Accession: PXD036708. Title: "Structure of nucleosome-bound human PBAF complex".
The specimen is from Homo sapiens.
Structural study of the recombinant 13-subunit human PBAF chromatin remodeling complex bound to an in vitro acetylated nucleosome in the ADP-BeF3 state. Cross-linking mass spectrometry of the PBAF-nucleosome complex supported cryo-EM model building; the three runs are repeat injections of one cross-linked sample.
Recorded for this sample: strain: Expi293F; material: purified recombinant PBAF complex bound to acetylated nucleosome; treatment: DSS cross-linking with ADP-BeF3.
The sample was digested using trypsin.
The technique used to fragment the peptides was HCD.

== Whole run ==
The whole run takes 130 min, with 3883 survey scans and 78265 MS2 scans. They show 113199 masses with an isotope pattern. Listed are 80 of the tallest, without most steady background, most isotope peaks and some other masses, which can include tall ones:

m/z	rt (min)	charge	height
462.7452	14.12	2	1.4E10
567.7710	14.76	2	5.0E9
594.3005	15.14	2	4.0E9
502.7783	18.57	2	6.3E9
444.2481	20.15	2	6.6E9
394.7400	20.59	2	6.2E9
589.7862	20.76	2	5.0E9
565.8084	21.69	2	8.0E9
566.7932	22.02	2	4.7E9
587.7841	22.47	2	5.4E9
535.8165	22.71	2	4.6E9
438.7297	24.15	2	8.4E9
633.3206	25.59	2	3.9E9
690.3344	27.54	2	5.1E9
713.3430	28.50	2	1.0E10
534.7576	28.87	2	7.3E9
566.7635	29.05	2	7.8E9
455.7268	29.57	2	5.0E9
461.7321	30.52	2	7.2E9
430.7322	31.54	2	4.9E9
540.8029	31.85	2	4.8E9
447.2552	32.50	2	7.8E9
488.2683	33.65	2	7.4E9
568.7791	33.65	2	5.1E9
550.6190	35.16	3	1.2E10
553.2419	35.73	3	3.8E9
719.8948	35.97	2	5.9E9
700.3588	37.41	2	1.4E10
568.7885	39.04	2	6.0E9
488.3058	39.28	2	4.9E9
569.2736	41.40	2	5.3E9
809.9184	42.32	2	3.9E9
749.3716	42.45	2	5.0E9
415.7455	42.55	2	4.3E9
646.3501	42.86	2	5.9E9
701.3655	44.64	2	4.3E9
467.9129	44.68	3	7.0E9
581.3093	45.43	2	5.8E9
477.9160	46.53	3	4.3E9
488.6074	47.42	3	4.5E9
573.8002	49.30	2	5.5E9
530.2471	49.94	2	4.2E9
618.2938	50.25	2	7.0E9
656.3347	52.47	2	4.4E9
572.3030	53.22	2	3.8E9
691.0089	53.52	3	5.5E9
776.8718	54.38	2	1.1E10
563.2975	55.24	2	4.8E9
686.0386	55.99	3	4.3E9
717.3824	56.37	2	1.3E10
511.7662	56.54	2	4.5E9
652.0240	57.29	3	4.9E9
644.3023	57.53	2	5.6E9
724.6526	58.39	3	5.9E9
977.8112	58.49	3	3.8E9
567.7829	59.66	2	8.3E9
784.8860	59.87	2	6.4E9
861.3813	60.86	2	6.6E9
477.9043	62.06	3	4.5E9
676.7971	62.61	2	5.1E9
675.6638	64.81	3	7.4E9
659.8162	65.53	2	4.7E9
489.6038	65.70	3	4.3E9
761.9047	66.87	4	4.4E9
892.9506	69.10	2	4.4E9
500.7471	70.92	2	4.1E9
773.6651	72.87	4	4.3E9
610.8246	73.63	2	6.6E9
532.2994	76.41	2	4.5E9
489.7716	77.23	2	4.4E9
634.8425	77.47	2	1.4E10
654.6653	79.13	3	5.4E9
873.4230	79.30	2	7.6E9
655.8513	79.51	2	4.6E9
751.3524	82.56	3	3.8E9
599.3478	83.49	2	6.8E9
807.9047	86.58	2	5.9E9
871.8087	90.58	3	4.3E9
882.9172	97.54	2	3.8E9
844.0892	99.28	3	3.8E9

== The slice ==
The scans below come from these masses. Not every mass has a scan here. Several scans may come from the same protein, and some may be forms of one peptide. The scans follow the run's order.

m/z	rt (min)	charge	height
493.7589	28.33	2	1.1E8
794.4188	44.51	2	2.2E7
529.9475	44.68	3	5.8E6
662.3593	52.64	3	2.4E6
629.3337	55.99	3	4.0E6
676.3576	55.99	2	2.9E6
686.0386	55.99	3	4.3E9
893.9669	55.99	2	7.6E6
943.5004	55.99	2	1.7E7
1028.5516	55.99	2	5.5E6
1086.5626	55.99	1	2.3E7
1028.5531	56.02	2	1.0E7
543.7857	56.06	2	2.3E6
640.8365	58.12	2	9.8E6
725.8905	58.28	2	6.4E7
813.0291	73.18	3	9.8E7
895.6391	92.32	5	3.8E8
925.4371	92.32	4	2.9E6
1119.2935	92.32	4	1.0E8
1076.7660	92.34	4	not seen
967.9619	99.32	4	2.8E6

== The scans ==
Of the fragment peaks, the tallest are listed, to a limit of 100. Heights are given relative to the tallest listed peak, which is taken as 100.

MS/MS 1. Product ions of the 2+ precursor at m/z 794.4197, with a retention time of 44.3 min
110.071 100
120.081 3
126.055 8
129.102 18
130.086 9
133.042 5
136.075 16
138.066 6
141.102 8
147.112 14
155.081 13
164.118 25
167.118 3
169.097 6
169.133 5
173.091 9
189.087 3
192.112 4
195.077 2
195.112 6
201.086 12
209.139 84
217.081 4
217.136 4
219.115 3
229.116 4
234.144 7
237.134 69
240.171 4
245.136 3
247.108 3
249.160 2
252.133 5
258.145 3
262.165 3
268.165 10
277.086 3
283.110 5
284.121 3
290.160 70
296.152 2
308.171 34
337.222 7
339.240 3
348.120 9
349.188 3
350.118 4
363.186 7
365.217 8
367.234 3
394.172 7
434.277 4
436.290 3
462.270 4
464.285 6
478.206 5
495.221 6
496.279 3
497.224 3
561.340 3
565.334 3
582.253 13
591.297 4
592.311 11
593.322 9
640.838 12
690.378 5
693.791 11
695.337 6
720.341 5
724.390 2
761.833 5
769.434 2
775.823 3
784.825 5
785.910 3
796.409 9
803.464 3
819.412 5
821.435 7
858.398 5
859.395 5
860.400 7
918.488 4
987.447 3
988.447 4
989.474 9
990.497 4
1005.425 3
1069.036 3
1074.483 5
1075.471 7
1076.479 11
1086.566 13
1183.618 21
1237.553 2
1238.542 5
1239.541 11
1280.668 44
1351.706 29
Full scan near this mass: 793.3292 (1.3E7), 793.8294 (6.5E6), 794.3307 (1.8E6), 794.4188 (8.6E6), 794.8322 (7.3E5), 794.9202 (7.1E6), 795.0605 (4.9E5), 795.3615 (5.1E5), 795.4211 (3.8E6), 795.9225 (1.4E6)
What it could be:
- HVAPPPGIVEIDSEK	near certain, 99%
Protein: AT-rich interactive domain-containing protein 2 (ARID2, Q68CP9)
Assigned peaks: 110.071 imm(H), 129.102 y1-H2O, 130.086 y1-NH3, 141.102 internal-AP-CO, 147.112 y1, 155.081 internal-PG, 167.118 internal-PP-CO, 169.097 internal-AP, 189.087 internal-SE-CO, 195.112 internal-PP, 209.139 a2, 217.081 internal-SE, 229.116 internal-VE, 237.134 b2, 252.133 internal-PPG, 258.145 y2-H2O, 268.165 internal-VAP, 290.160 b3-H2O, 308.171 b3, 349.188 internal-PPPG, 363.186 y3, 365.217 internal-VAPP, 367.234 internal-PGIV, 462.270 internal-PPPGI, 464.285 internal-PPGIV, 561.340 internal-PPPGIV, 591.297 y5, 592.311 y11²⁺, 640.838 y12²⁺, 720.341 y6, 769.434 b8, 785.910 p-NH3²⁺, 819.412 y7, 1086.566 y10, 1183.618 y11, 1280.668 y12, 1351.706 y13

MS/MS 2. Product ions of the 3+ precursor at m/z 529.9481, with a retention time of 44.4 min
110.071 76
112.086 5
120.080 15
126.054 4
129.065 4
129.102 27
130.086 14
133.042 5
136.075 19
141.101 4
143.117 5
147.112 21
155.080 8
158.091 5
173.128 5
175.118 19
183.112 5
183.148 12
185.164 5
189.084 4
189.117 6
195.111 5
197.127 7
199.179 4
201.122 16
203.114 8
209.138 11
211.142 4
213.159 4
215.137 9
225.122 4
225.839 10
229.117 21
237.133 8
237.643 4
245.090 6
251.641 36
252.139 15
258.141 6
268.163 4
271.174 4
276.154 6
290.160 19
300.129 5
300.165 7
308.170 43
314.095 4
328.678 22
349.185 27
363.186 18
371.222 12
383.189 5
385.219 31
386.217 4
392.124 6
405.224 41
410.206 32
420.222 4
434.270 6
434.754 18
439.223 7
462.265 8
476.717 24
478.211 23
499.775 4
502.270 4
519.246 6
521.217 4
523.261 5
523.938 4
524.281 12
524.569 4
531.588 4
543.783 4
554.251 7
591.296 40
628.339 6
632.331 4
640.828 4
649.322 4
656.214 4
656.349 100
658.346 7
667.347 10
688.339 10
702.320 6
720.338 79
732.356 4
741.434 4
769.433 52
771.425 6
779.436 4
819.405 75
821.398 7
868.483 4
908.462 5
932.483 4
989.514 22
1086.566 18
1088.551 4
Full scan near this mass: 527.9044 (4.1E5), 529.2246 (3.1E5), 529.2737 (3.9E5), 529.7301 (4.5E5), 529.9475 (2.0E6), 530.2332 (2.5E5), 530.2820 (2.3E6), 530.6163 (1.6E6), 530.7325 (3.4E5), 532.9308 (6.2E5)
Same neutral mass as scan 1, at another charge and at about the same time. The peaks in common include scan 1's b8, y1, y3, y5, y6, y7, y10 and y12²⁺.
What it could be:
- HVAPPPGIVEIDSEK	near certain, 99%
Protein: AT-rich interactive domain-containing protein 2 (ARID2, Q68CP9)
Assigned peaks: 110.071 imm(H), 129.102 y1-H2O, 130.086 y1-NH3, 147.112 y1, 155.080 internal-PG, 185.164 internal-IV-CO, 195.111 internal-PP, 201.122 internal-VE-CO, 203.114 b4²⁺, 209.138 a2, 213.159 internal-IV, 229.117 internal-VE, 237.133 b2, 251.641 b5²⁺, 258.141 y2-H2O, 268.163 internal-VAP, 276.154 y2, 290.160 b3-H2O, 300.165 b6²⁺, 308.170 b3, 328.678 b7²⁺, 349.185 internal-PPPG, 363.186 y3, 385.219 b8²⁺, 405.224 b4, 410.206 y7²⁺, 434.754 b9²⁺, 462.265 internal-PPPGI, 478.211 y4, 502.270 b5, 523.938 p-H2O³⁺, 543.783 y10²⁺, 591.296 y5, 632.331 y12-NH3²⁺, 640.828 y12²⁺, 656.349 b7, 667.347 y13-H2O²⁺, 702.320 y6-H2O, 720.338 y6, 741.434 a8, 769.433 b8, 819.405 y7, 932.483 y8, 989.514 y9, 1086.566 y10

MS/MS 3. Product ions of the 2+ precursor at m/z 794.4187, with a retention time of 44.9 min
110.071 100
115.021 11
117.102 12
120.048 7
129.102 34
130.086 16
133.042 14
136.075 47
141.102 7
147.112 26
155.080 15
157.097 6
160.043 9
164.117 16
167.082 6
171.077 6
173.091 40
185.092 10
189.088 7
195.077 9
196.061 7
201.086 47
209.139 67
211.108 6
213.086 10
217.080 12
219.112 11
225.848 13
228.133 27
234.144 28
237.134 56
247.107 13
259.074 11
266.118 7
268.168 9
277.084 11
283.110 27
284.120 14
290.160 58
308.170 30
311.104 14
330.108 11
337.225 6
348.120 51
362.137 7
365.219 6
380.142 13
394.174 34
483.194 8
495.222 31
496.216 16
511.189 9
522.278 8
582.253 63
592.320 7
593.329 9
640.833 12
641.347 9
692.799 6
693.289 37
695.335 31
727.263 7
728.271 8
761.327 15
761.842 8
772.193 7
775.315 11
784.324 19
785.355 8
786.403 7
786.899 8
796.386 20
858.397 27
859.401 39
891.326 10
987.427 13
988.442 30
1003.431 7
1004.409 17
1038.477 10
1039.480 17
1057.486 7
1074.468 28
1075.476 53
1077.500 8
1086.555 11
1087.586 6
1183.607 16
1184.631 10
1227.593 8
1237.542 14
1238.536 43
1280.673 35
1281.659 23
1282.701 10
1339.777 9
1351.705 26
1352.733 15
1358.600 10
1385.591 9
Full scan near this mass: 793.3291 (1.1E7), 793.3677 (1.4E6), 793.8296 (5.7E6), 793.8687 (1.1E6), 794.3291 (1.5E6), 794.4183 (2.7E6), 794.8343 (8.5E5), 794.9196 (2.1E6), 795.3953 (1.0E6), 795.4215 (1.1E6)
Same neutral mass as scan 2, at another charge and at about the same time. The peaks in common include scan 2's b2, b3, y1, y10 and y12²⁺.
What it could be:
- HVAPPPGIVEIDSEK	likely, 65%
Protein: AT-rich interactive domain-containing protein 2 (ARID2, Q68CP9), if the peptide is right
Assigned peaks: 110.071 imm(H), 129.102 y1-H2O, 130.086 y1-NH3, 147.112 y1, 209.139 a2, 237.134 b2, 290.160 b3-H2O, 308.170 b3, 365.219 internal-VAPP, 592.320 y11²⁺, 593.329 internal-PPGIVE, 640.833 y12²⁺, 1086.555 y10, 1183.607 y11, 1280.673 y12, 1351.705 y13

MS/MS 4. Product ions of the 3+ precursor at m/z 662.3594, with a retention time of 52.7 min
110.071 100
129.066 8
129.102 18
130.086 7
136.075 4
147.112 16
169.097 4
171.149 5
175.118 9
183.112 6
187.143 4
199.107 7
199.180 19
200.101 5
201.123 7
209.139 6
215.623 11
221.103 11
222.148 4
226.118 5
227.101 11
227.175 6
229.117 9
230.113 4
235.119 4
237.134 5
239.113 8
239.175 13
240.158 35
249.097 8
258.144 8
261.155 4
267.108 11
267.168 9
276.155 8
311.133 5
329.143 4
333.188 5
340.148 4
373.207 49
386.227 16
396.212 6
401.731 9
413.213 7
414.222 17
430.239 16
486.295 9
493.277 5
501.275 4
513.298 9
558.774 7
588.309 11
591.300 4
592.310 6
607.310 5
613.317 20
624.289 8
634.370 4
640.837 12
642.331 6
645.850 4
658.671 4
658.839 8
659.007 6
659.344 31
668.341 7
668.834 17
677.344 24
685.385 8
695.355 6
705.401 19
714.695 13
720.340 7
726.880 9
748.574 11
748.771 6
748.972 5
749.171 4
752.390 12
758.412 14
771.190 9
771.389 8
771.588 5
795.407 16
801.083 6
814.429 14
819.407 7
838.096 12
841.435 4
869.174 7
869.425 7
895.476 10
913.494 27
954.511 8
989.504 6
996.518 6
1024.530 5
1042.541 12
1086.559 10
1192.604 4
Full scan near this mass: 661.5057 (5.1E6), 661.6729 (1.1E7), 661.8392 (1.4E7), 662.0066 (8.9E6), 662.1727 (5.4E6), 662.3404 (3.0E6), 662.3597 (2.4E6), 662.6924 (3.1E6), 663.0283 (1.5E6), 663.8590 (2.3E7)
Compared with scan 1, the neutral mass is about 397.23 Da heavier. Recurring here: that scan's y1, y5, y6, y7, y10, y11²⁺ and y12²⁺. Moved by the same mass: that scan's b2 to 634.370 (b6 here), b3 to 705.401 (b7 here).
What it could be:
- VVAQHVAPPPGIVEIDSEK	near certain, 98%
Protein: AT-rich interactive domain-containing protein 2 (ARID2, Q68CP9)
Assigned peaks: 110.071 imm(H), 129.102 y1-H2O, 130.086 y1-NH3, 147.112 y1, 171.149 a2, 258.144 y2-H2O, 276.155 y2, 401.731 b8²⁺, 591.300 y5, 592.310 y11²⁺, 634.370 b6, 640.837 y12²⁺, 705.401 b7, 720.340 y6, 819.407 y7, 989.504 y9, 1086.559 y10

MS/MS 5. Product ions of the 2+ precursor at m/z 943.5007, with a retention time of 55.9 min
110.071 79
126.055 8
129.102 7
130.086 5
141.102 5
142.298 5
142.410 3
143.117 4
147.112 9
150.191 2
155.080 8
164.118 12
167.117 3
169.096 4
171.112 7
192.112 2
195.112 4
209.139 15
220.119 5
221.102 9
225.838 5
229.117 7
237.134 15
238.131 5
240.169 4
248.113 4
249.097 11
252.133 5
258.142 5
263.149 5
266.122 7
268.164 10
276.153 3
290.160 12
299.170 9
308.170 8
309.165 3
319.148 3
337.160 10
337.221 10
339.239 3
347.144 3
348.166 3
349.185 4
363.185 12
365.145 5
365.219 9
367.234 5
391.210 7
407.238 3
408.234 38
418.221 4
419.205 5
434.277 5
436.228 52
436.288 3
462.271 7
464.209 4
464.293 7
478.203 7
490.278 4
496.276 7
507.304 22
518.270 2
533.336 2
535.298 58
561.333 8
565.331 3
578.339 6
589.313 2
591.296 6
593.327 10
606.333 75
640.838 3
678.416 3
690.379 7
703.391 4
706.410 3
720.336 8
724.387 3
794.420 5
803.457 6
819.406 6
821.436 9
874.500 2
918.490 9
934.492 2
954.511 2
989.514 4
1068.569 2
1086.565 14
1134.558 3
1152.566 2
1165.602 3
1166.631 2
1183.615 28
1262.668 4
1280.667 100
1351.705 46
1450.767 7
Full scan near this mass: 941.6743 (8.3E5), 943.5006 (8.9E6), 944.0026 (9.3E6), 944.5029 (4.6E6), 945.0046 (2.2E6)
Compared with scan 4, this peptide measures about 99.07 Da lighter. The peaks in common include scan 4's y1, y2, y5, y6, y7, y9, y10 and y12²⁺. Moved by the same mass: scan 4's b6 to 535.298 (b5 here), b7 to 606.333 (b6 here).
What it could be:
- VAQHVAPPPGIVEIDSEK	near certain, 99%
Protein: AT-rich interactive domain-containing protein 2 (ARID2, Q68CP9)
Assigned peaks: 110.071 imm(H), 129.102 y1-H2O, 130.086 y1-NH3, 141.102 internal-AP-CO, 143.117 a2, 147.112 y1, 155.080 internal-PG, 167.117 internal-PP-CO, 169.096 internal-AP, 171.112 b2, 195.112 internal-PP, 209.139 internal-HV-CO, 229.117 internal-VE, 237.134 internal-HV, 238.131 internal-QH-CO, 252.133 internal-PPG, 258.142 y2-H2O, 266.122 internal-QH, 268.164 internal-VAP, 276.153 y2, 299.170 b3, 308.170 internal-HVA, 337.160 internal-AQH, 349.185 internal-PPPG, 363.185 y3, 365.219 internal-VAPP, 367.234 internal-PGIV, 408.234 a4, 418.221 b4-H2O, 419.205 b4-NH3, 436.228 b4, 462.271 internal-PPPGI, 496.276 internal-PGIVE, 507.304 a5, 518.270 b5-NH3, 535.298 b5, 561.333 internal-PPPGIV, 578.339 a6, 591.296 y5, 593.327 internal-PPGIVE, 606.333 b6, 640.838 y12²⁺, 703.391 b7, 720.336 y6, 794.420 y15²⁺, 819.406 y7, 934.492 p-H2O²⁺, 954.511 b10, 989.514 y9, 1086.565 y10, 1165.602 y11-H2O, 1183.615 y11, 1262.668 y12-H2O, 1280.667 y12, 1351.705 y13, 1450.767 y14

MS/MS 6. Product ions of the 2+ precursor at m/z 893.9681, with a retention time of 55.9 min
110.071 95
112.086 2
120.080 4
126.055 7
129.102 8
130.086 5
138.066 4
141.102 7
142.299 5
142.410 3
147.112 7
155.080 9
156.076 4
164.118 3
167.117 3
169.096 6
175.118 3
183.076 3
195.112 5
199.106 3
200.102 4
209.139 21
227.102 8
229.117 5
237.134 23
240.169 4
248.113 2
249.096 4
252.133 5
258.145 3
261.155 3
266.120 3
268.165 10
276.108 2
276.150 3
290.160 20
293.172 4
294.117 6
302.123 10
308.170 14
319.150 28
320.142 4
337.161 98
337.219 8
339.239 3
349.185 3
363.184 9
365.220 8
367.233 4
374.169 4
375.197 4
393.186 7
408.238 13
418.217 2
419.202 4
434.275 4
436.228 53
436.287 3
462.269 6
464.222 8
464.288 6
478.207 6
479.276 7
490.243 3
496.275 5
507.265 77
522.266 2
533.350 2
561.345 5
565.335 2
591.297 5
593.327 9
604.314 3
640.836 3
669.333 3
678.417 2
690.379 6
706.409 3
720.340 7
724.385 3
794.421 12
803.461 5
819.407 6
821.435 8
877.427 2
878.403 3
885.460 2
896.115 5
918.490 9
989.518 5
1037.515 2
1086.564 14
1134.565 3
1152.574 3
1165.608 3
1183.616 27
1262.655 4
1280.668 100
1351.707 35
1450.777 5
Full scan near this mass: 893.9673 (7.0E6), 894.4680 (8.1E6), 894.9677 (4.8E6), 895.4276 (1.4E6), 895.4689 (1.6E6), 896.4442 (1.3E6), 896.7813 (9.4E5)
Compared with scan 5, the neutral mass is about 99.07 Da lighter. The two peak together, so the shorter may have broken off the longer in the ion source. The peaks in common include that scan's y9, y10, y11, y12, y12²⁺, y13, y14 and y15²⁺. Shifted by that mass: that scan's b3 to 200.102 (b2 here), b4 to 337.161 (b3 here), b5 to 436.228 (b4 here), b6 to 507.265 (b5 here), b7 to 604.314 (b6 here).
What it could be:
- AQHVAPPPGIVEIDSEK	near certain, 99%
Protein: AT-rich interactive domain-containing protein 2 (ARID2, Q68CP9)
Assigned peaks: 110.071 imm(H), 129.102 y1-H2O, 130.086 y1-NH3, 141.102 internal-AP-CO, 147.112 y1, 155.080 internal-PG, 167.117 internal-PP-CO, 169.096 internal-AP, 183.076 b2-NH3, 195.112 internal-PP, 200.102 b2, 209.139 internal-HV-CO, 229.117 internal-VE, 237.134 internal-HV, 252.133 internal-PPG, 258.145 y2-H2O, 268.165 internal-VAP, 308.170 internal-HVA, 319.150 b3-H2O, 337.161 b3, 349.185 internal-PPPG, 363.184 y3, 365.220 internal-VAPP, 367.233 internal-PGIV, 418.217 b4-H2O, 419.202 b4-NH3, 436.228 b4, 462.269 internal-PPPGI, 464.288 internal-PPGIV, 490.243 b5-NH3, 496.275 internal-PGIVE, 507.265 b5, 591.297 y5, 593.327 internal-PPGIVE, 604.314 b6, 640.836 y12²⁺, 720.340 y6, 794.421 y15²⁺, 819.407 y7, 885.460 p-NH3²⁺, 989.518 y9, 1086.564 y10, 1165.608 y11-H2O, 1183.616 y11, 1262.655 y12-H2O, 1280.668 y12, 1351.707 y13, 1450.777 y14

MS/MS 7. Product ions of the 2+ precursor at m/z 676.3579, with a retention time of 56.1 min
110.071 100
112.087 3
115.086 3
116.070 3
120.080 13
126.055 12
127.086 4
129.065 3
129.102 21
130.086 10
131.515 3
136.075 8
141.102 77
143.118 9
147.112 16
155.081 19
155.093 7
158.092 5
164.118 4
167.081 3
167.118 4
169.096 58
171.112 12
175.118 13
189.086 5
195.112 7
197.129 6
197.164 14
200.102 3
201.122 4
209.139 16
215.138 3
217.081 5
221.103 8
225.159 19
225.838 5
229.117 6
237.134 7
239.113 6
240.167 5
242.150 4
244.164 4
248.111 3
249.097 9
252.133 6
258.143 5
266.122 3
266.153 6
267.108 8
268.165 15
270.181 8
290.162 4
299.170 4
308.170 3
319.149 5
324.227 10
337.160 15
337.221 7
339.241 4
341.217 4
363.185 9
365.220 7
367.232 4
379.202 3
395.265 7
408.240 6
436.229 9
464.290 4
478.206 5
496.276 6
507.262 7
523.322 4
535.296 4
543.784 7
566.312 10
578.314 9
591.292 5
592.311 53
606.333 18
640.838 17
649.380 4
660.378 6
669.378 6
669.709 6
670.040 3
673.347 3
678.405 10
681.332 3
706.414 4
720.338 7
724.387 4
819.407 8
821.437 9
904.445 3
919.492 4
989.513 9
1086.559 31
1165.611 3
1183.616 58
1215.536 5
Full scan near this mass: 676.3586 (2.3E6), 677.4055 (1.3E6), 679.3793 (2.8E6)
Against scan 2, this peptide measures about 236.12 Da lighter. The peaks in common include that scan's y1, y3, y5, y6, y7, y10, y10²⁺ and y12²⁺. Shifted by that mass: that scan's b4 to 169.096 (b2 here).
What it could be:
- APPPGIVEIDSEK	near certain, 99%
Protein: AT-rich interactive domain-containing protein 2 (ARID2, Q68CP9)
Assigned peaks: 129.102 y1-H2O, 130.086 y1-NH3, 141.102 a2, 147.112 y1, 169.096 b2, 252.133 internal-PPG, 258.143 y2-H2O, 268.165 internal-PGI, 270.181 internal-GIV, 363.185 y3, 367.232 internal-PGIV, 496.276 internal-PGIVE, 543.784 y10²⁺, 591.292 y5, 592.311 y11²⁺, 640.838 y12²⁺, 720.338 y6, 819.407 y7, 1086.559 y10, 1165.611 y11-H2O, 1183.616 y11

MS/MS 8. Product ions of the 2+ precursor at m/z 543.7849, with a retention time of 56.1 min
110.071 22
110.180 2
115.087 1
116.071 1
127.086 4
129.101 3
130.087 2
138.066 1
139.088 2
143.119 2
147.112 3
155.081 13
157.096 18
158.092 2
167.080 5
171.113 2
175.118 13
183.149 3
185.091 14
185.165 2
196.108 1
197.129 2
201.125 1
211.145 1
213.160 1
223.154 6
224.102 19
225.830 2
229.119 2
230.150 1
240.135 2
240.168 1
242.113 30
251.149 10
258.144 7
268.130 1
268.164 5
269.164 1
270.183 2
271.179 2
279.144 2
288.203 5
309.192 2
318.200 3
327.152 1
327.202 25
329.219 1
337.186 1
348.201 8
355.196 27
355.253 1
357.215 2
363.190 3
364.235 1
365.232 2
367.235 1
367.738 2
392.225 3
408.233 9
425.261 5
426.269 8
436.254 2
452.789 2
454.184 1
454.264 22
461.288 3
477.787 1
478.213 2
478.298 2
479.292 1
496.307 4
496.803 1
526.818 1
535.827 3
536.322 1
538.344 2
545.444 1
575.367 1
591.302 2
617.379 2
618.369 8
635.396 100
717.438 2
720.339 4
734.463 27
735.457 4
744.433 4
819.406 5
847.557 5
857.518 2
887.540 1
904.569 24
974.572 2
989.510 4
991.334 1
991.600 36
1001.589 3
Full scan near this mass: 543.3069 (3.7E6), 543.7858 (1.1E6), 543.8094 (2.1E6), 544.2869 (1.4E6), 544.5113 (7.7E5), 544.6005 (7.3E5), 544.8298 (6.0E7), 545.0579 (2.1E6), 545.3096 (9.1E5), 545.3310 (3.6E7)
Relative to scan 7, this peptide measures about 265.15 Da lighter. Shared peaks include that scan's y1, y3, y5, y6 and y7.
What it could be:
- PGIVEIDSEK	very likely, 90%
Protein: AT-rich interactive domain-containing protein 2 (ARID2, Q68CP9)
Assigned peaks: 127.086 a2, 129.101 y1-H2O, 130.087 y1-NH3, 147.112 y1, 155.081 b2, 240.168 a3, 258.144 y2-H2O, 268.164 b3, 363.190 y3, 367.235 b4, 478.213 y4, 591.302 y5, 720.339 y6, 819.406 y7, 989.510 y9

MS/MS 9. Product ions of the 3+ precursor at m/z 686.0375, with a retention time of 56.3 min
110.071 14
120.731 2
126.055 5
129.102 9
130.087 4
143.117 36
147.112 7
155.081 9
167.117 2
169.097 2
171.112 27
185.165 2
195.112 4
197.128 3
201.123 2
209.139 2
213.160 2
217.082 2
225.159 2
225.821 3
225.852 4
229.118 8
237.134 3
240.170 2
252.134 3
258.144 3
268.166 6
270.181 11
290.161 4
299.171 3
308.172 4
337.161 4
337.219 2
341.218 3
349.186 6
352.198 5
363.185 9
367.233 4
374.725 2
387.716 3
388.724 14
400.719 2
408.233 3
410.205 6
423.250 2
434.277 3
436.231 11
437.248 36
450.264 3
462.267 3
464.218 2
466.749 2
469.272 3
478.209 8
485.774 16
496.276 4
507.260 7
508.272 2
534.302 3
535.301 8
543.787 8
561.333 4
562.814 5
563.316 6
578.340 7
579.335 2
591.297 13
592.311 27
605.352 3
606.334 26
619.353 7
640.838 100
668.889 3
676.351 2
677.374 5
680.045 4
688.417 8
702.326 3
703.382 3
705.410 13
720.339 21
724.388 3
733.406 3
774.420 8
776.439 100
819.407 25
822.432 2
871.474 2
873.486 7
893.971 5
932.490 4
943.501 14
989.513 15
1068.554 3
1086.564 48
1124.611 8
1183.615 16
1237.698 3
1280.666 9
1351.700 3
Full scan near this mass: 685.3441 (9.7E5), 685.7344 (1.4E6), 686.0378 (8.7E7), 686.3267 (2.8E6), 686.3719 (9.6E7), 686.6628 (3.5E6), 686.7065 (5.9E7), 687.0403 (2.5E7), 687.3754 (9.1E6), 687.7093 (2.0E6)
Relative to scan 4, the neutral mass is about 71.03 Da heavier. Recurring here: scan 4's y1, y5, y6, y7, y9, y10, y11²⁺ and y12²⁺. Moved by the same mass, divided by the ion's charge: that scan's b6 to 705.410 (b7 here), b7 to 776.439 (b8 here), b8²⁺ to 437.248 (b9²⁺ here).
What it could be:
- AVVAQHVAPPPGIVEIDSEK	near certain, 99%
Protein: AT-rich interactive domain-containing protein 2 (ARID2, Q68CP9)
Assigned peaks: 110.071 imm(H), 129.102 y1-H2O, 130.087 y1-NH3, 143.117 a2, 147.112 y1, 155.081 internal-PG, 167.117 internal-PP-CO, 169.097 internal-AP, 171.112 b2, 185.165 internal-IV-CO, 195.112 internal-PP, 201.123 internal-VE-CO, 209.139 internal-HV-CO, 213.160 internal-IV, 217.082 internal-SE, 229.118 internal-VE, 237.134 internal-HV, 252.134 internal-PPG, 258.144 y2-H2O, 268.166 internal-VAP, 270.181 b3, 299.171 internal-VAQ, 308.172 internal-HVA, 337.161 internal-AQH, 341.218 b4, 349.186 internal-PPPG, 363.185 y3, 367.233 internal-PGIV, 388.724 b8²⁺, 410.205 y7²⁺, 436.231 internal-VAQH, 437.248 b9²⁺, 462.267 internal-PPPGI, 466.749 y8²⁺, 469.272 b5, 478.209 y4, 485.774 b10²⁺, 496.276 internal-PGIVE, 534.302 b11²⁺, 543.787 y10²⁺, 562.814 b12²⁺, 563.316 b12²⁺ iso1, 578.340 a6, 591.297 y5, 592.311 y11²⁺, 606.334 b6, 619.353 b13²⁺, 640.838 y12²⁺, 668.889 b14²⁺, 676.351 y13²⁺, 702.326 y6-H2O, 705.410 b7, 720.339 y6, 733.406 b15²⁺, 776.439 b8, 819.407 y7, 873.486 b9, 893.971 y17²⁺, 932.490 y8, 943.501 y18²⁺, 989.513 y9, 1068.554 y10-H2O, 1086.564 y10, 1124.611 b12, 1183.615 y11, 1237.698 b13, 1280.666 y12, 1351.700 y13

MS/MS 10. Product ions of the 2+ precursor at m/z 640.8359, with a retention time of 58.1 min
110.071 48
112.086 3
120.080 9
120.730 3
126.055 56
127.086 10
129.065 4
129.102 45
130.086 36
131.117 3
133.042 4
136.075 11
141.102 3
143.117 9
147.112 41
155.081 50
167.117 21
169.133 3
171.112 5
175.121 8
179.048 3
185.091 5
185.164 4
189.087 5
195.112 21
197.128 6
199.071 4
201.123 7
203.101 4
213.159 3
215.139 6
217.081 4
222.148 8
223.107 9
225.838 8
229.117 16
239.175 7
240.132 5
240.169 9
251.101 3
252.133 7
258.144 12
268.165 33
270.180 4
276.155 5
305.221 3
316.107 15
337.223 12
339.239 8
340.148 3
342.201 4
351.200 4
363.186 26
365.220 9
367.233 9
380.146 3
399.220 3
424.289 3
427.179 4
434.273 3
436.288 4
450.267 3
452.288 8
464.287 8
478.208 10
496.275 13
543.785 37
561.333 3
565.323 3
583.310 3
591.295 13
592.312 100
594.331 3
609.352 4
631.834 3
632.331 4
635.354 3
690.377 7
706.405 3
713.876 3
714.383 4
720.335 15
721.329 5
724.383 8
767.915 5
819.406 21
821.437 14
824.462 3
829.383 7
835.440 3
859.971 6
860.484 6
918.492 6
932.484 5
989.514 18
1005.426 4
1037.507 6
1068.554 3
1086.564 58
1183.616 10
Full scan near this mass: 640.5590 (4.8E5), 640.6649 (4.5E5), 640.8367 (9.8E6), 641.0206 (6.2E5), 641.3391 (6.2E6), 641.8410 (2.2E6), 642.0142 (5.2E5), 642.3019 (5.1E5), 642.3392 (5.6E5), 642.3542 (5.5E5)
Relative to scan 7, this peptide measures about 71.04 Da lighter. Recurring here: scan 7's y3, y5, y6, y7, y10, y10²⁺, y11 and y11²⁺.
What it could be:
- PPPGIVEIDSEK	near certain, 99%
Protein: AT-rich interactive domain-containing protein 2 (ARID2, Q68CP9)
Assigned peaks: 127.086 internal-PG-CO, 129.102 y1-H2O, 130.086 y1-NH3, 143.117 internal-GI-CO, 147.112 y1, 155.081 internal-PG, 167.117 a2, 171.112 internal-GI, 185.164 internal-IV-CO, 189.087 internal-SE-CO, 195.112 b2, 199.071 internal-SE-H2O, 201.123 internal-VE-CO, 213.159 internal-IV, 217.081 internal-SE, 229.117 internal-VE, 252.133 internal-PPG, 258.144 y2-H2O, 268.165 internal-PGI, 270.180 internal-GIV, 276.155 y2, 342.201 internal-IVE, 363.186 y3, 367.233 internal-PGIV, 399.220 internal-GIVE, 464.287 internal-PPGIV, 478.208 y4, 496.275 internal-PGIVE, 543.785 y10²⁺, 561.333 b6, 583.310 y11-H2O²⁺, 591.295 y5, 592.312 y11²⁺, 631.834 p-H2O²⁺, 632.331 p-H2O²⁺ iso1, 690.377 b7, 720.335 y6, 819.406 y7, 918.492 b9, 932.484 y8, 989.514 y9, 1068.554 y10-H2O, 1086.564 y10, 1183.616 y11

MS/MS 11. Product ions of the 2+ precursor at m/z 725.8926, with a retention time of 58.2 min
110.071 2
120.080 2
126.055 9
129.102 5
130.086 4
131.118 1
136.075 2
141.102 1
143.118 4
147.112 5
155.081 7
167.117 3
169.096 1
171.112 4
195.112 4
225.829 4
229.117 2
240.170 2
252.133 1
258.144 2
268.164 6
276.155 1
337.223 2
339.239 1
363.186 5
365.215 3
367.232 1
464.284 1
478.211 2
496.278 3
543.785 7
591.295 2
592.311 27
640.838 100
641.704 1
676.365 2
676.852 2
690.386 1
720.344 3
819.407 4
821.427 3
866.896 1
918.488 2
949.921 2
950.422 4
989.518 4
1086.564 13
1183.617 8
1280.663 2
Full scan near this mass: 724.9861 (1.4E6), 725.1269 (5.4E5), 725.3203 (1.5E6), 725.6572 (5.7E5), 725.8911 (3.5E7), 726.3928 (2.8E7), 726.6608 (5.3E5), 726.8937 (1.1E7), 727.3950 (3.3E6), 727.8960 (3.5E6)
Compared with scan 7, this peptide measures about 99.07 Da heavier. Shared peaks include scan 7's y5, y6, y7, y10, y10²⁺, y11, y11²⁺ and y12²⁺. Moved by the same mass: that scan's b2 to 268.164 (b3 here).
What it could be:
- VAPPPGIVEIDSEK	near certain, 99%
Protein: AT-rich interactive domain-containing protein 2 (ARID2, Q68CP9)
Assigned peaks: 129.102 y1-H2O, 130.086 y1-NH3, 141.102 internal-AP-CO, 143.118 a2, 147.112 y1, 155.081 internal-PG, 167.117 internal-PP-CO, 169.096 internal-AP, 171.112 b2, 195.112 internal-PP, 229.117 internal-VE, 240.170 a3, 252.133 internal-PPG, 258.144 y2-H2O, 268.164 b3, 276.155 y2, 337.223 a4, 363.186 y3, 365.215 b4, 367.232 internal-PGIV, 464.284 internal-PPGIV, 478.211 y4, 496.278 internal-PGIVE, 543.785 y10²⁺, 591.295 y5, 592.311 y11²⁺, 640.838 y12²⁺, 720.344 y6, 819.407 y7, 989.518 y9, 1086.564 y10, 1183.617 y11, 1280.663 y12

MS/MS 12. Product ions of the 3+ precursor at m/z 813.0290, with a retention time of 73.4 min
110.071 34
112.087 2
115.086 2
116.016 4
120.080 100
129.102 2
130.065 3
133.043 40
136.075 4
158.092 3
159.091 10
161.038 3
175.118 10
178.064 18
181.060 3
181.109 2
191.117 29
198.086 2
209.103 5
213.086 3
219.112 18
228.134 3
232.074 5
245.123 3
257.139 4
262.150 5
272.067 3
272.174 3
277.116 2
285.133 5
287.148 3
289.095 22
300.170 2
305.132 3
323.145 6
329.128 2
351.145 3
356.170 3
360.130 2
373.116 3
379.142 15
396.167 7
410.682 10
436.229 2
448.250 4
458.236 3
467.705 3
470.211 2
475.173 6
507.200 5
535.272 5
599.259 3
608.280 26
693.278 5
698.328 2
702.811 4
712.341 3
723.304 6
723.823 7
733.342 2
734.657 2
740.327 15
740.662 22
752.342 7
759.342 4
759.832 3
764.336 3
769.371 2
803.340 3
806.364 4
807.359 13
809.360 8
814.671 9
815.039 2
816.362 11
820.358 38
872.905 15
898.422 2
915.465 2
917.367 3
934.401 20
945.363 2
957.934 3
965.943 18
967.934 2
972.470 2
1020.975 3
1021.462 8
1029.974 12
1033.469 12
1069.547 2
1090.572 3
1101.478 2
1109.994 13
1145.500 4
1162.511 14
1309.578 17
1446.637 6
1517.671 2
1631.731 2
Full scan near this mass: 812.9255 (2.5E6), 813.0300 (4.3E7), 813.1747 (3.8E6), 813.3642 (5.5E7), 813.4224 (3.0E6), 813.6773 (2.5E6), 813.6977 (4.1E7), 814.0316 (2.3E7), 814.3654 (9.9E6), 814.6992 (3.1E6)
What it could be:
- FAC(cam)QWLNAHFEVNPDC(cam)SVSR	near certain, 99%
Protein: AT-rich interactive domain-containing protein 2 (ARID2, Q68CP9)
Assigned peaks: 110.071 imm(H), 112.087 imm(R-NH3), 120.080 imm(F), 133.043 imm(C(cam)), 158.092 y1-NH3, 159.091 imm(W), 175.118 y1, 181.109 internal-AH-CO, 191.117 a2, 209.103 internal-AH, 213.086 internal-PD, 219.112 b2, 228.134 internal-LN, 232.074 internal-AC(cam), 245.123 y2-NH3, 257.139 internal-HF-CO, 262.150 y2, 272.174 internal-WL-CO, 277.116 internal-FE, 285.133 internal-HF, 289.095 internal-C(cam)Q, 300.170 internal-WL, 323.145 internal-NAH, 351.145 a3, 356.170 internal-AHF, 360.130 internal-AC(cam)Q, 373.116 internal-PDC(cam), 379.142 b3, 410.682 y7²⁺, 436.229 internal-LNAH, 448.250 y4, 467.705 y8²⁺, 470.211 internal-NAHF, 475.173 internal-C(cam)QW, 507.200 b4, 608.280 y5, 693.278 b5, 702.811 b11²⁺, 723.304 y6, 723.823 y12²⁺, 740.327 y18³⁺, 740.662 y18³⁺ iso1, 752.342 b12²⁺, 759.342 y13²⁺, 806.364 b6, 807.359 p-NH3³⁺, 809.360 b13²⁺, 816.362 y14²⁺, 820.358 y7, 872.905 y15²⁺, 917.367 y8-NH3, 934.401 y8, 965.943 y16²⁺, 1020.975 y17-H2O²⁺, 1021.462 y17-NH3²⁺, 1029.974 y17²⁺, 1033.469 y9, 1101.478 y18-NH3²⁺, 1109.994 y18²⁺, 1145.500 y19²⁺, 1162.511 y10, 1309.578 y11, 1446.637 y12, 1517.671 y13

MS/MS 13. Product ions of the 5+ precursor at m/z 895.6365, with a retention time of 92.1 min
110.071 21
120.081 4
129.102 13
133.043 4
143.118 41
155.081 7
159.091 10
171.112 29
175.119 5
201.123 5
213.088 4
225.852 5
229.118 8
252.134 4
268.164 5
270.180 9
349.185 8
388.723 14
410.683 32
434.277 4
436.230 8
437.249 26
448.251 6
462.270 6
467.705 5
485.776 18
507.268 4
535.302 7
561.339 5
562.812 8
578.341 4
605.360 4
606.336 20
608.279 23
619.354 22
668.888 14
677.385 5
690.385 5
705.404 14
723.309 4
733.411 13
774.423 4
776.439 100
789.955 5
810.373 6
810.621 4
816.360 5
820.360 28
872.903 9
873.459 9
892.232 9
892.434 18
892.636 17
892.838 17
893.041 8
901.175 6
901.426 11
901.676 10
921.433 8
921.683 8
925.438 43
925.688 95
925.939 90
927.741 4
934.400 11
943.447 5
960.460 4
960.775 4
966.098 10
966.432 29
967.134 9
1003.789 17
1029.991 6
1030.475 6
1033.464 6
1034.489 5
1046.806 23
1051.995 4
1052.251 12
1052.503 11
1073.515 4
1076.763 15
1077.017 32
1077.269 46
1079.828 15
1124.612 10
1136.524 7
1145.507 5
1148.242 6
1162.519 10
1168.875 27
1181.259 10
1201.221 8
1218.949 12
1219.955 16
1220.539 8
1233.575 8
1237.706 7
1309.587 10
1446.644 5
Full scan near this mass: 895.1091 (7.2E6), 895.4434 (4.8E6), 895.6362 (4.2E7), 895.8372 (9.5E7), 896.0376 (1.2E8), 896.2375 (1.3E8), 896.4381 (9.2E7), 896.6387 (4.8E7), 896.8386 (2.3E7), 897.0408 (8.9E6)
Against scan 12, the neutral mass is about 2037.08 Da heavier. Recurring here: scan 12's y8²⁺, y9, y10, y11, y12, y14²⁺, y15²⁺ and y19²⁺.
What it could be:
- AVVAQHVAPPPGIVEIDSEKFAC(cam)QWLNAHFEVNPDC(cam)SVSR	near certain, 99%
Protein: AT-rich interactive domain-containing protein 2 (ARID2, Q68CP9)
Assigned peaks: 110.071 imm(H), 120.081 imm(F), 133.043 imm(C(cam)), 143.118 a2, 155.081 internal-PG, 159.091 imm(W), 171.112 b2, 175.119 y1, 201.123 internal-VE-CO, 213.088 internal-PD, 229.118 internal-VE, 252.134 internal-PPG, 268.164 internal-VAP, 270.180 b3, 349.185 internal-PPPG, 388.723 b8²⁺, 410.683 y7²⁺, 436.230 internal-VAQH, 437.249 b9²⁺, 448.251 y4, 462.270 internal-PPPGI, 467.705 y8²⁺, 485.776 b10²⁺, 561.339 internal-PPPGIV, 562.812 b12²⁺, 578.341 a6, 606.336 b6, 608.279 y5, 619.354 b13²⁺, 668.888 b14²⁺, 705.404 b7, 723.309 y6, 733.411 b15²⁺, 776.439 b8, 789.955 b16²⁺, 816.360 y14²⁺, 820.360 y7, 872.903 y15²⁺, 892.232 p-NH3⁵⁺, 892.434 p-NH3⁵⁺ iso1, 892.636 p-NH3⁵⁺ iso2, 892.838 p-NH3⁵⁺ iso3, 927.741 y23³⁺, 934.400 y8, 966.098 y24³⁺, 966.432 y24³⁺ iso1, 1003.789 y25³⁺, 1033.464 y9, 1046.806 y26³⁺, 1079.828 y27³⁺, 1124.612 b12, 1136.524 y29³⁺, 1145.507 y19²⁺, 1162.519 y10, 1168.875 y30³⁺, 1201.221 y31³⁺, 1218.949 b33³⁺, 1233.575 y32³⁺, 1237.706 b13, 1309.587 y11, 1446.644 y12

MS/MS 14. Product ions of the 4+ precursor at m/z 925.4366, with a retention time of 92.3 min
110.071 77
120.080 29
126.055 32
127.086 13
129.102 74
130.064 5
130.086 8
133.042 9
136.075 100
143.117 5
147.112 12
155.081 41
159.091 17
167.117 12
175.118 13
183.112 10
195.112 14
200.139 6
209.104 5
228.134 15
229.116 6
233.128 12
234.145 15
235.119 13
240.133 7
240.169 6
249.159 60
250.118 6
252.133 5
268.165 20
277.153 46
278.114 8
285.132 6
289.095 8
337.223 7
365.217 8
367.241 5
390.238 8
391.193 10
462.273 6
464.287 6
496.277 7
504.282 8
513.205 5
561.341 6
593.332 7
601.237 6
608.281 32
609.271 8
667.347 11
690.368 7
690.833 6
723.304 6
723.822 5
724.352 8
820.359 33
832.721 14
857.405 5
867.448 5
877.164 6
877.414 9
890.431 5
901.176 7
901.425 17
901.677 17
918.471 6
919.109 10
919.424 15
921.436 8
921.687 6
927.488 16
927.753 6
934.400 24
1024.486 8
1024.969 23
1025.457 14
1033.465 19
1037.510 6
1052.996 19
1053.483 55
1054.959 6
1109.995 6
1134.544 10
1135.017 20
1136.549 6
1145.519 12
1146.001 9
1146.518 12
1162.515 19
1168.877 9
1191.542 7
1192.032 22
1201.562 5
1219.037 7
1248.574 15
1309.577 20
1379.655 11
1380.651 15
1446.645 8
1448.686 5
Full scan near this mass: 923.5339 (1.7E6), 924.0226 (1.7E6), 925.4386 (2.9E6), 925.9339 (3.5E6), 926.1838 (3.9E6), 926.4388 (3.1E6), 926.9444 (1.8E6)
Relative to scan 13, this peptide measures about 775.43 Da lighter. The two peak together, so the shorter may have broken off the longer in the ion source. The peaks in common include that scan's y8, y9, y10, y11, y12, y19²⁺, y23³⁺ and y30³⁺. Moved by the same mass: that scan's b13 to 462.273 (b5 here).
What it could be:
- PPPGIVEIDSEKFAC(cam)QWLNAHFEVNPDC(cam)SVSR	near certain, 99%
Protein: AT-rich interactive domain-containing protein 2 (ARID2, Q68CP9)
Assigned peaks: 110.071 imm(H), 120.080 imm(F), 133.042 imm(C(cam)), 159.091 imm(W), 167.117 a2, 175.118 y1, 195.112 b2, 252.133 internal-PPG, 268.165 internal-PGI, 365.217 internal-PPGI, 462.273 b5, 464.287 internal-PPGIV, 496.277 internal-PGIVE, 561.341 b6, 593.332 internal-PPGIVE, 608.281 y5, 723.304 y6, 723.822 y12²⁺, 820.359 y7, 901.176 y31⁴⁺, 901.425 y31⁴⁺ iso1, 901.677 y31⁴⁺ iso2, 927.753 y23³⁺, 934.400 y8, 1033.465 y9, 1109.995 y18²⁺, 1145.519 y19²⁺, 1146.518 b30³⁺, 1162.515 y10, 1168.877 y30³⁺, 1219.037 y20²⁺, 1309.577 y11, 1446.645 y12

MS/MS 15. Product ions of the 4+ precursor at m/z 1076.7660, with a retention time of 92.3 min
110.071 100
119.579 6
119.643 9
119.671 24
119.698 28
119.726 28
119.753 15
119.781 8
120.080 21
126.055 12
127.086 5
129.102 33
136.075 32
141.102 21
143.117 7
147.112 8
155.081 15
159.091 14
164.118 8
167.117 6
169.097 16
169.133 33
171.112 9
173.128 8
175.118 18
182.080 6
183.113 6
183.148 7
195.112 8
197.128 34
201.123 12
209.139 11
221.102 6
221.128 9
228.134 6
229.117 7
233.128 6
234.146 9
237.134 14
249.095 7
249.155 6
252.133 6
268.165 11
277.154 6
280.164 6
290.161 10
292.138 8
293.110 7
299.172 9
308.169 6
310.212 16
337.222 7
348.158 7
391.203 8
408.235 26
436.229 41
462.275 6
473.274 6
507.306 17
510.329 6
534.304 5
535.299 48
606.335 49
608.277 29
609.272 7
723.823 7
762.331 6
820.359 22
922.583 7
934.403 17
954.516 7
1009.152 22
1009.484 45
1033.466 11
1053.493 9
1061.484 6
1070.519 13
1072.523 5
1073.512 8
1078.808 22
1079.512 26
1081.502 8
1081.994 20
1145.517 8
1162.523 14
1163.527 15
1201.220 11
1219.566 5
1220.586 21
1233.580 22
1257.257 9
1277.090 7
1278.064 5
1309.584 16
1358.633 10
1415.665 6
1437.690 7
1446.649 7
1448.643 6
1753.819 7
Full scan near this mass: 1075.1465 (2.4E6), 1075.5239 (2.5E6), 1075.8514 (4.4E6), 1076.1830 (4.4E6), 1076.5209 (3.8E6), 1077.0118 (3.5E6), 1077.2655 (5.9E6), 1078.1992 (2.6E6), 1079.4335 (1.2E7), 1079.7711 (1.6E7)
Against scan 13, this peptide measures about 170.11 Da lighter. Shared peaks include that scan's y8, y9, y10, y11, y12, y19²⁺, y31³⁺ and y32³⁺. Moved by the same mass, divided by the ion's charge: scan 13's b6 to 436.229 (b4 here), b7 to 535.299 (b5 here), b8 to 606.335 (b6 here), b12 to 954.516 (b10 here), b13²⁺ to 534.304 (b11²⁺ here).
What it could be:
- VAQHVAPPPGIVEIDSEKFAC(cam)QWLNAHFEVNPDC(cam)SVSR	very likely, 90%
Protein: AT-rich interactive domain-containing protein 2 (ARID2, Q68CP9)
Assigned peaks: 110.071 imm(H), 120.080 imm(F), 143.117 a2, 159.091 imm(W), 171.112 b2, 175.118 y1, 252.133 internal-PPG, 268.165 internal-VAP, 299.172 b3, 308.169 internal-HVA, 408.235 a4, 436.229 b4, 507.306 a5, 534.304 b11²⁺, 535.299 b5, 606.335 b6, 608.277 y5, 723.823 y12²⁺, 820.359 y7, 934.403 y8, 954.516 b10, 1033.466 y9, 1072.523 p-NH3⁴⁺, 1145.517 y19²⁺, 1162.523 y10, 1163.527 y10 iso1, 1201.220 y31³⁺, 1233.580 y32³⁺, 1257.257 y33³⁺, 1309.584 y11, 1446.649 y12, 1448.643 y24²⁺

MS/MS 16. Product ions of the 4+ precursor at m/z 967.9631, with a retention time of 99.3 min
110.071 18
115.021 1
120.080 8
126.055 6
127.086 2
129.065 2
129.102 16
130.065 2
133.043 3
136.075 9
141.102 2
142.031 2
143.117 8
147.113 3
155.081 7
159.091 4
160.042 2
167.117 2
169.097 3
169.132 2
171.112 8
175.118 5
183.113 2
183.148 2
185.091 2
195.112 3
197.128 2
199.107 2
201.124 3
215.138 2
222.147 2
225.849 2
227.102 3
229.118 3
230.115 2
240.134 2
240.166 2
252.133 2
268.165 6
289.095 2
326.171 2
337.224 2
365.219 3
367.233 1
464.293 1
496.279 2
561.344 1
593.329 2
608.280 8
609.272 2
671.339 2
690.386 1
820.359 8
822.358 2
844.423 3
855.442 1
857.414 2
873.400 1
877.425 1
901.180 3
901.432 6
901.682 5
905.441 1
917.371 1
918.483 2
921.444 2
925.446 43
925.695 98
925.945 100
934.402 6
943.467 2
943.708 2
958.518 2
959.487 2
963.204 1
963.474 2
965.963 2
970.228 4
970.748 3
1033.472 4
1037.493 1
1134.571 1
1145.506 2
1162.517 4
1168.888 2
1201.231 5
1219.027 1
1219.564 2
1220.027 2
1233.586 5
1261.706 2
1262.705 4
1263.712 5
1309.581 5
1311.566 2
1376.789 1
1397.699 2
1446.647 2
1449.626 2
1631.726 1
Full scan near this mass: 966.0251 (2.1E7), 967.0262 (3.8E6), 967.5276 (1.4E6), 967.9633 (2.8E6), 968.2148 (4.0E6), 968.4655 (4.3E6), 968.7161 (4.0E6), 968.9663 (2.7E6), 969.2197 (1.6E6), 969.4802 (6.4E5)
Against scan 14, this peptide measures about 170.11 Da heavier. The peaks in common include that scan's y8, y9, y10, y11, y12, y19²⁺, y30³⁺ and y31⁴⁺. Shifted by that mass: that scan's b2 to 365.219 (b4 here).
What it could be:
- VAPPPGIVEIDSEKFAC(cam)QWLNAHFEVNPDC(cam)SVSR	very likely, 90%
Protein: AT-rich interactive domain-containing protein 2 (ARID2, Q68CP9)
Assigned peaks: 110.071 imm(H), 120.080 imm(F), 133.043 imm(C(cam)), 143.117 a2, 159.091 imm(W), 171.112 b2, 175.118 y1, 252.133 internal-PPG, 268.165 b3, 337.224 a4, 365.219 b4, 367.233 internal-PGIV, 496.279 internal-PGIVE, 593.329 internal-PPGIVE, 608.280 y5, 820.359 y7, 901.180 y31⁴⁺, 901.432 y31⁴⁺ iso1, 901.682 y31⁴⁺ iso2, 917.371 y8-NH3, 934.402 y8, 1033.472 y9, 1145.506 y19²⁺, 1162.517 y10, 1168.888 y30³⁺, 1201.231 y31³⁺, 1233.586 y32³⁺, 1309.581 y11, 1446.647 y12, 1631.726 y14

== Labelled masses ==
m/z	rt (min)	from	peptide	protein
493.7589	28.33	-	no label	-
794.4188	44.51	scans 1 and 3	HVAPPPGIVEIDSEK	ARID2
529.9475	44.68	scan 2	HVAPPPGIVEIDSEK	ARID2
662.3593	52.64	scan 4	VVAQHVAPPPGIVEIDSEK	ARID2
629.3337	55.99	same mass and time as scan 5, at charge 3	VAQHVAPPPGIVEIDSEK	ARID2
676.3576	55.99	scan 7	APPPGIVEIDSEK	ARID2
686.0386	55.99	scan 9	AVVAQHVAPPPGIVEIDSEK	ARID2
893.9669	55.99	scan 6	AQHVAPPPGIVEIDSEK	ARID2
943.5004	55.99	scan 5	VAQHVAPPPGIVEIDSEK	ARID2
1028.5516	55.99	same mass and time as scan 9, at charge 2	AVVAQHVAPPPGIVEIDSEK	ARID2
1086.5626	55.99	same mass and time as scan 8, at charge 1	PGIVEIDSEK	ARID2
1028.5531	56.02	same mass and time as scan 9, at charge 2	AVVAQHVAPPPGIVEIDSEK	ARID2
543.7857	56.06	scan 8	PGIVEIDSEK	ARID2
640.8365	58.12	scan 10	PPPGIVEIDSEK	ARID2
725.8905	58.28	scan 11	VAPPPGIVEIDSEK	ARID2
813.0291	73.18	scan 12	FAC(cam)QWLNAHFEVNPDC(cam)SVSR	ARID2
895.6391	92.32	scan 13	AVVAQHVAPPPGIVEIDSEKFAC(cam)QWLNAHFEVNPDC(cam)SVSR	ARID2
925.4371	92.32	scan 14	PPPGIVEIDSEKFAC(cam)QWLNAHFEVNPDC(cam)SVSR	ARID2
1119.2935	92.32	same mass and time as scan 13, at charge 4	AVVAQHVAPPPGIVEIDSEKFAC(cam)QWLNAHFEVNPDC(cam)SVSR	ARID2
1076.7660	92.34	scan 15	VAQHVAPPPGIVEIDSEKFAC(cam)QWLNAHFEVNPDC(cam)SVSR	ARID2
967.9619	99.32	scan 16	VAPPPGIVEIDSEKFAC(cam)QWLNAHFEVNPDC(cam)SVSR	ARID2

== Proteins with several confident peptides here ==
- Scans 1, 2, 4, 5, 6, 7, 8, 9, 10, 11, 12, 13, 14, 15 and 16: 14 peptides of AT-rich interactive domain-containing protein 2 (ARID2, Q68CP9). These scans cover residues 503-542 of its 1835 residues. Scan 3 may belong here too.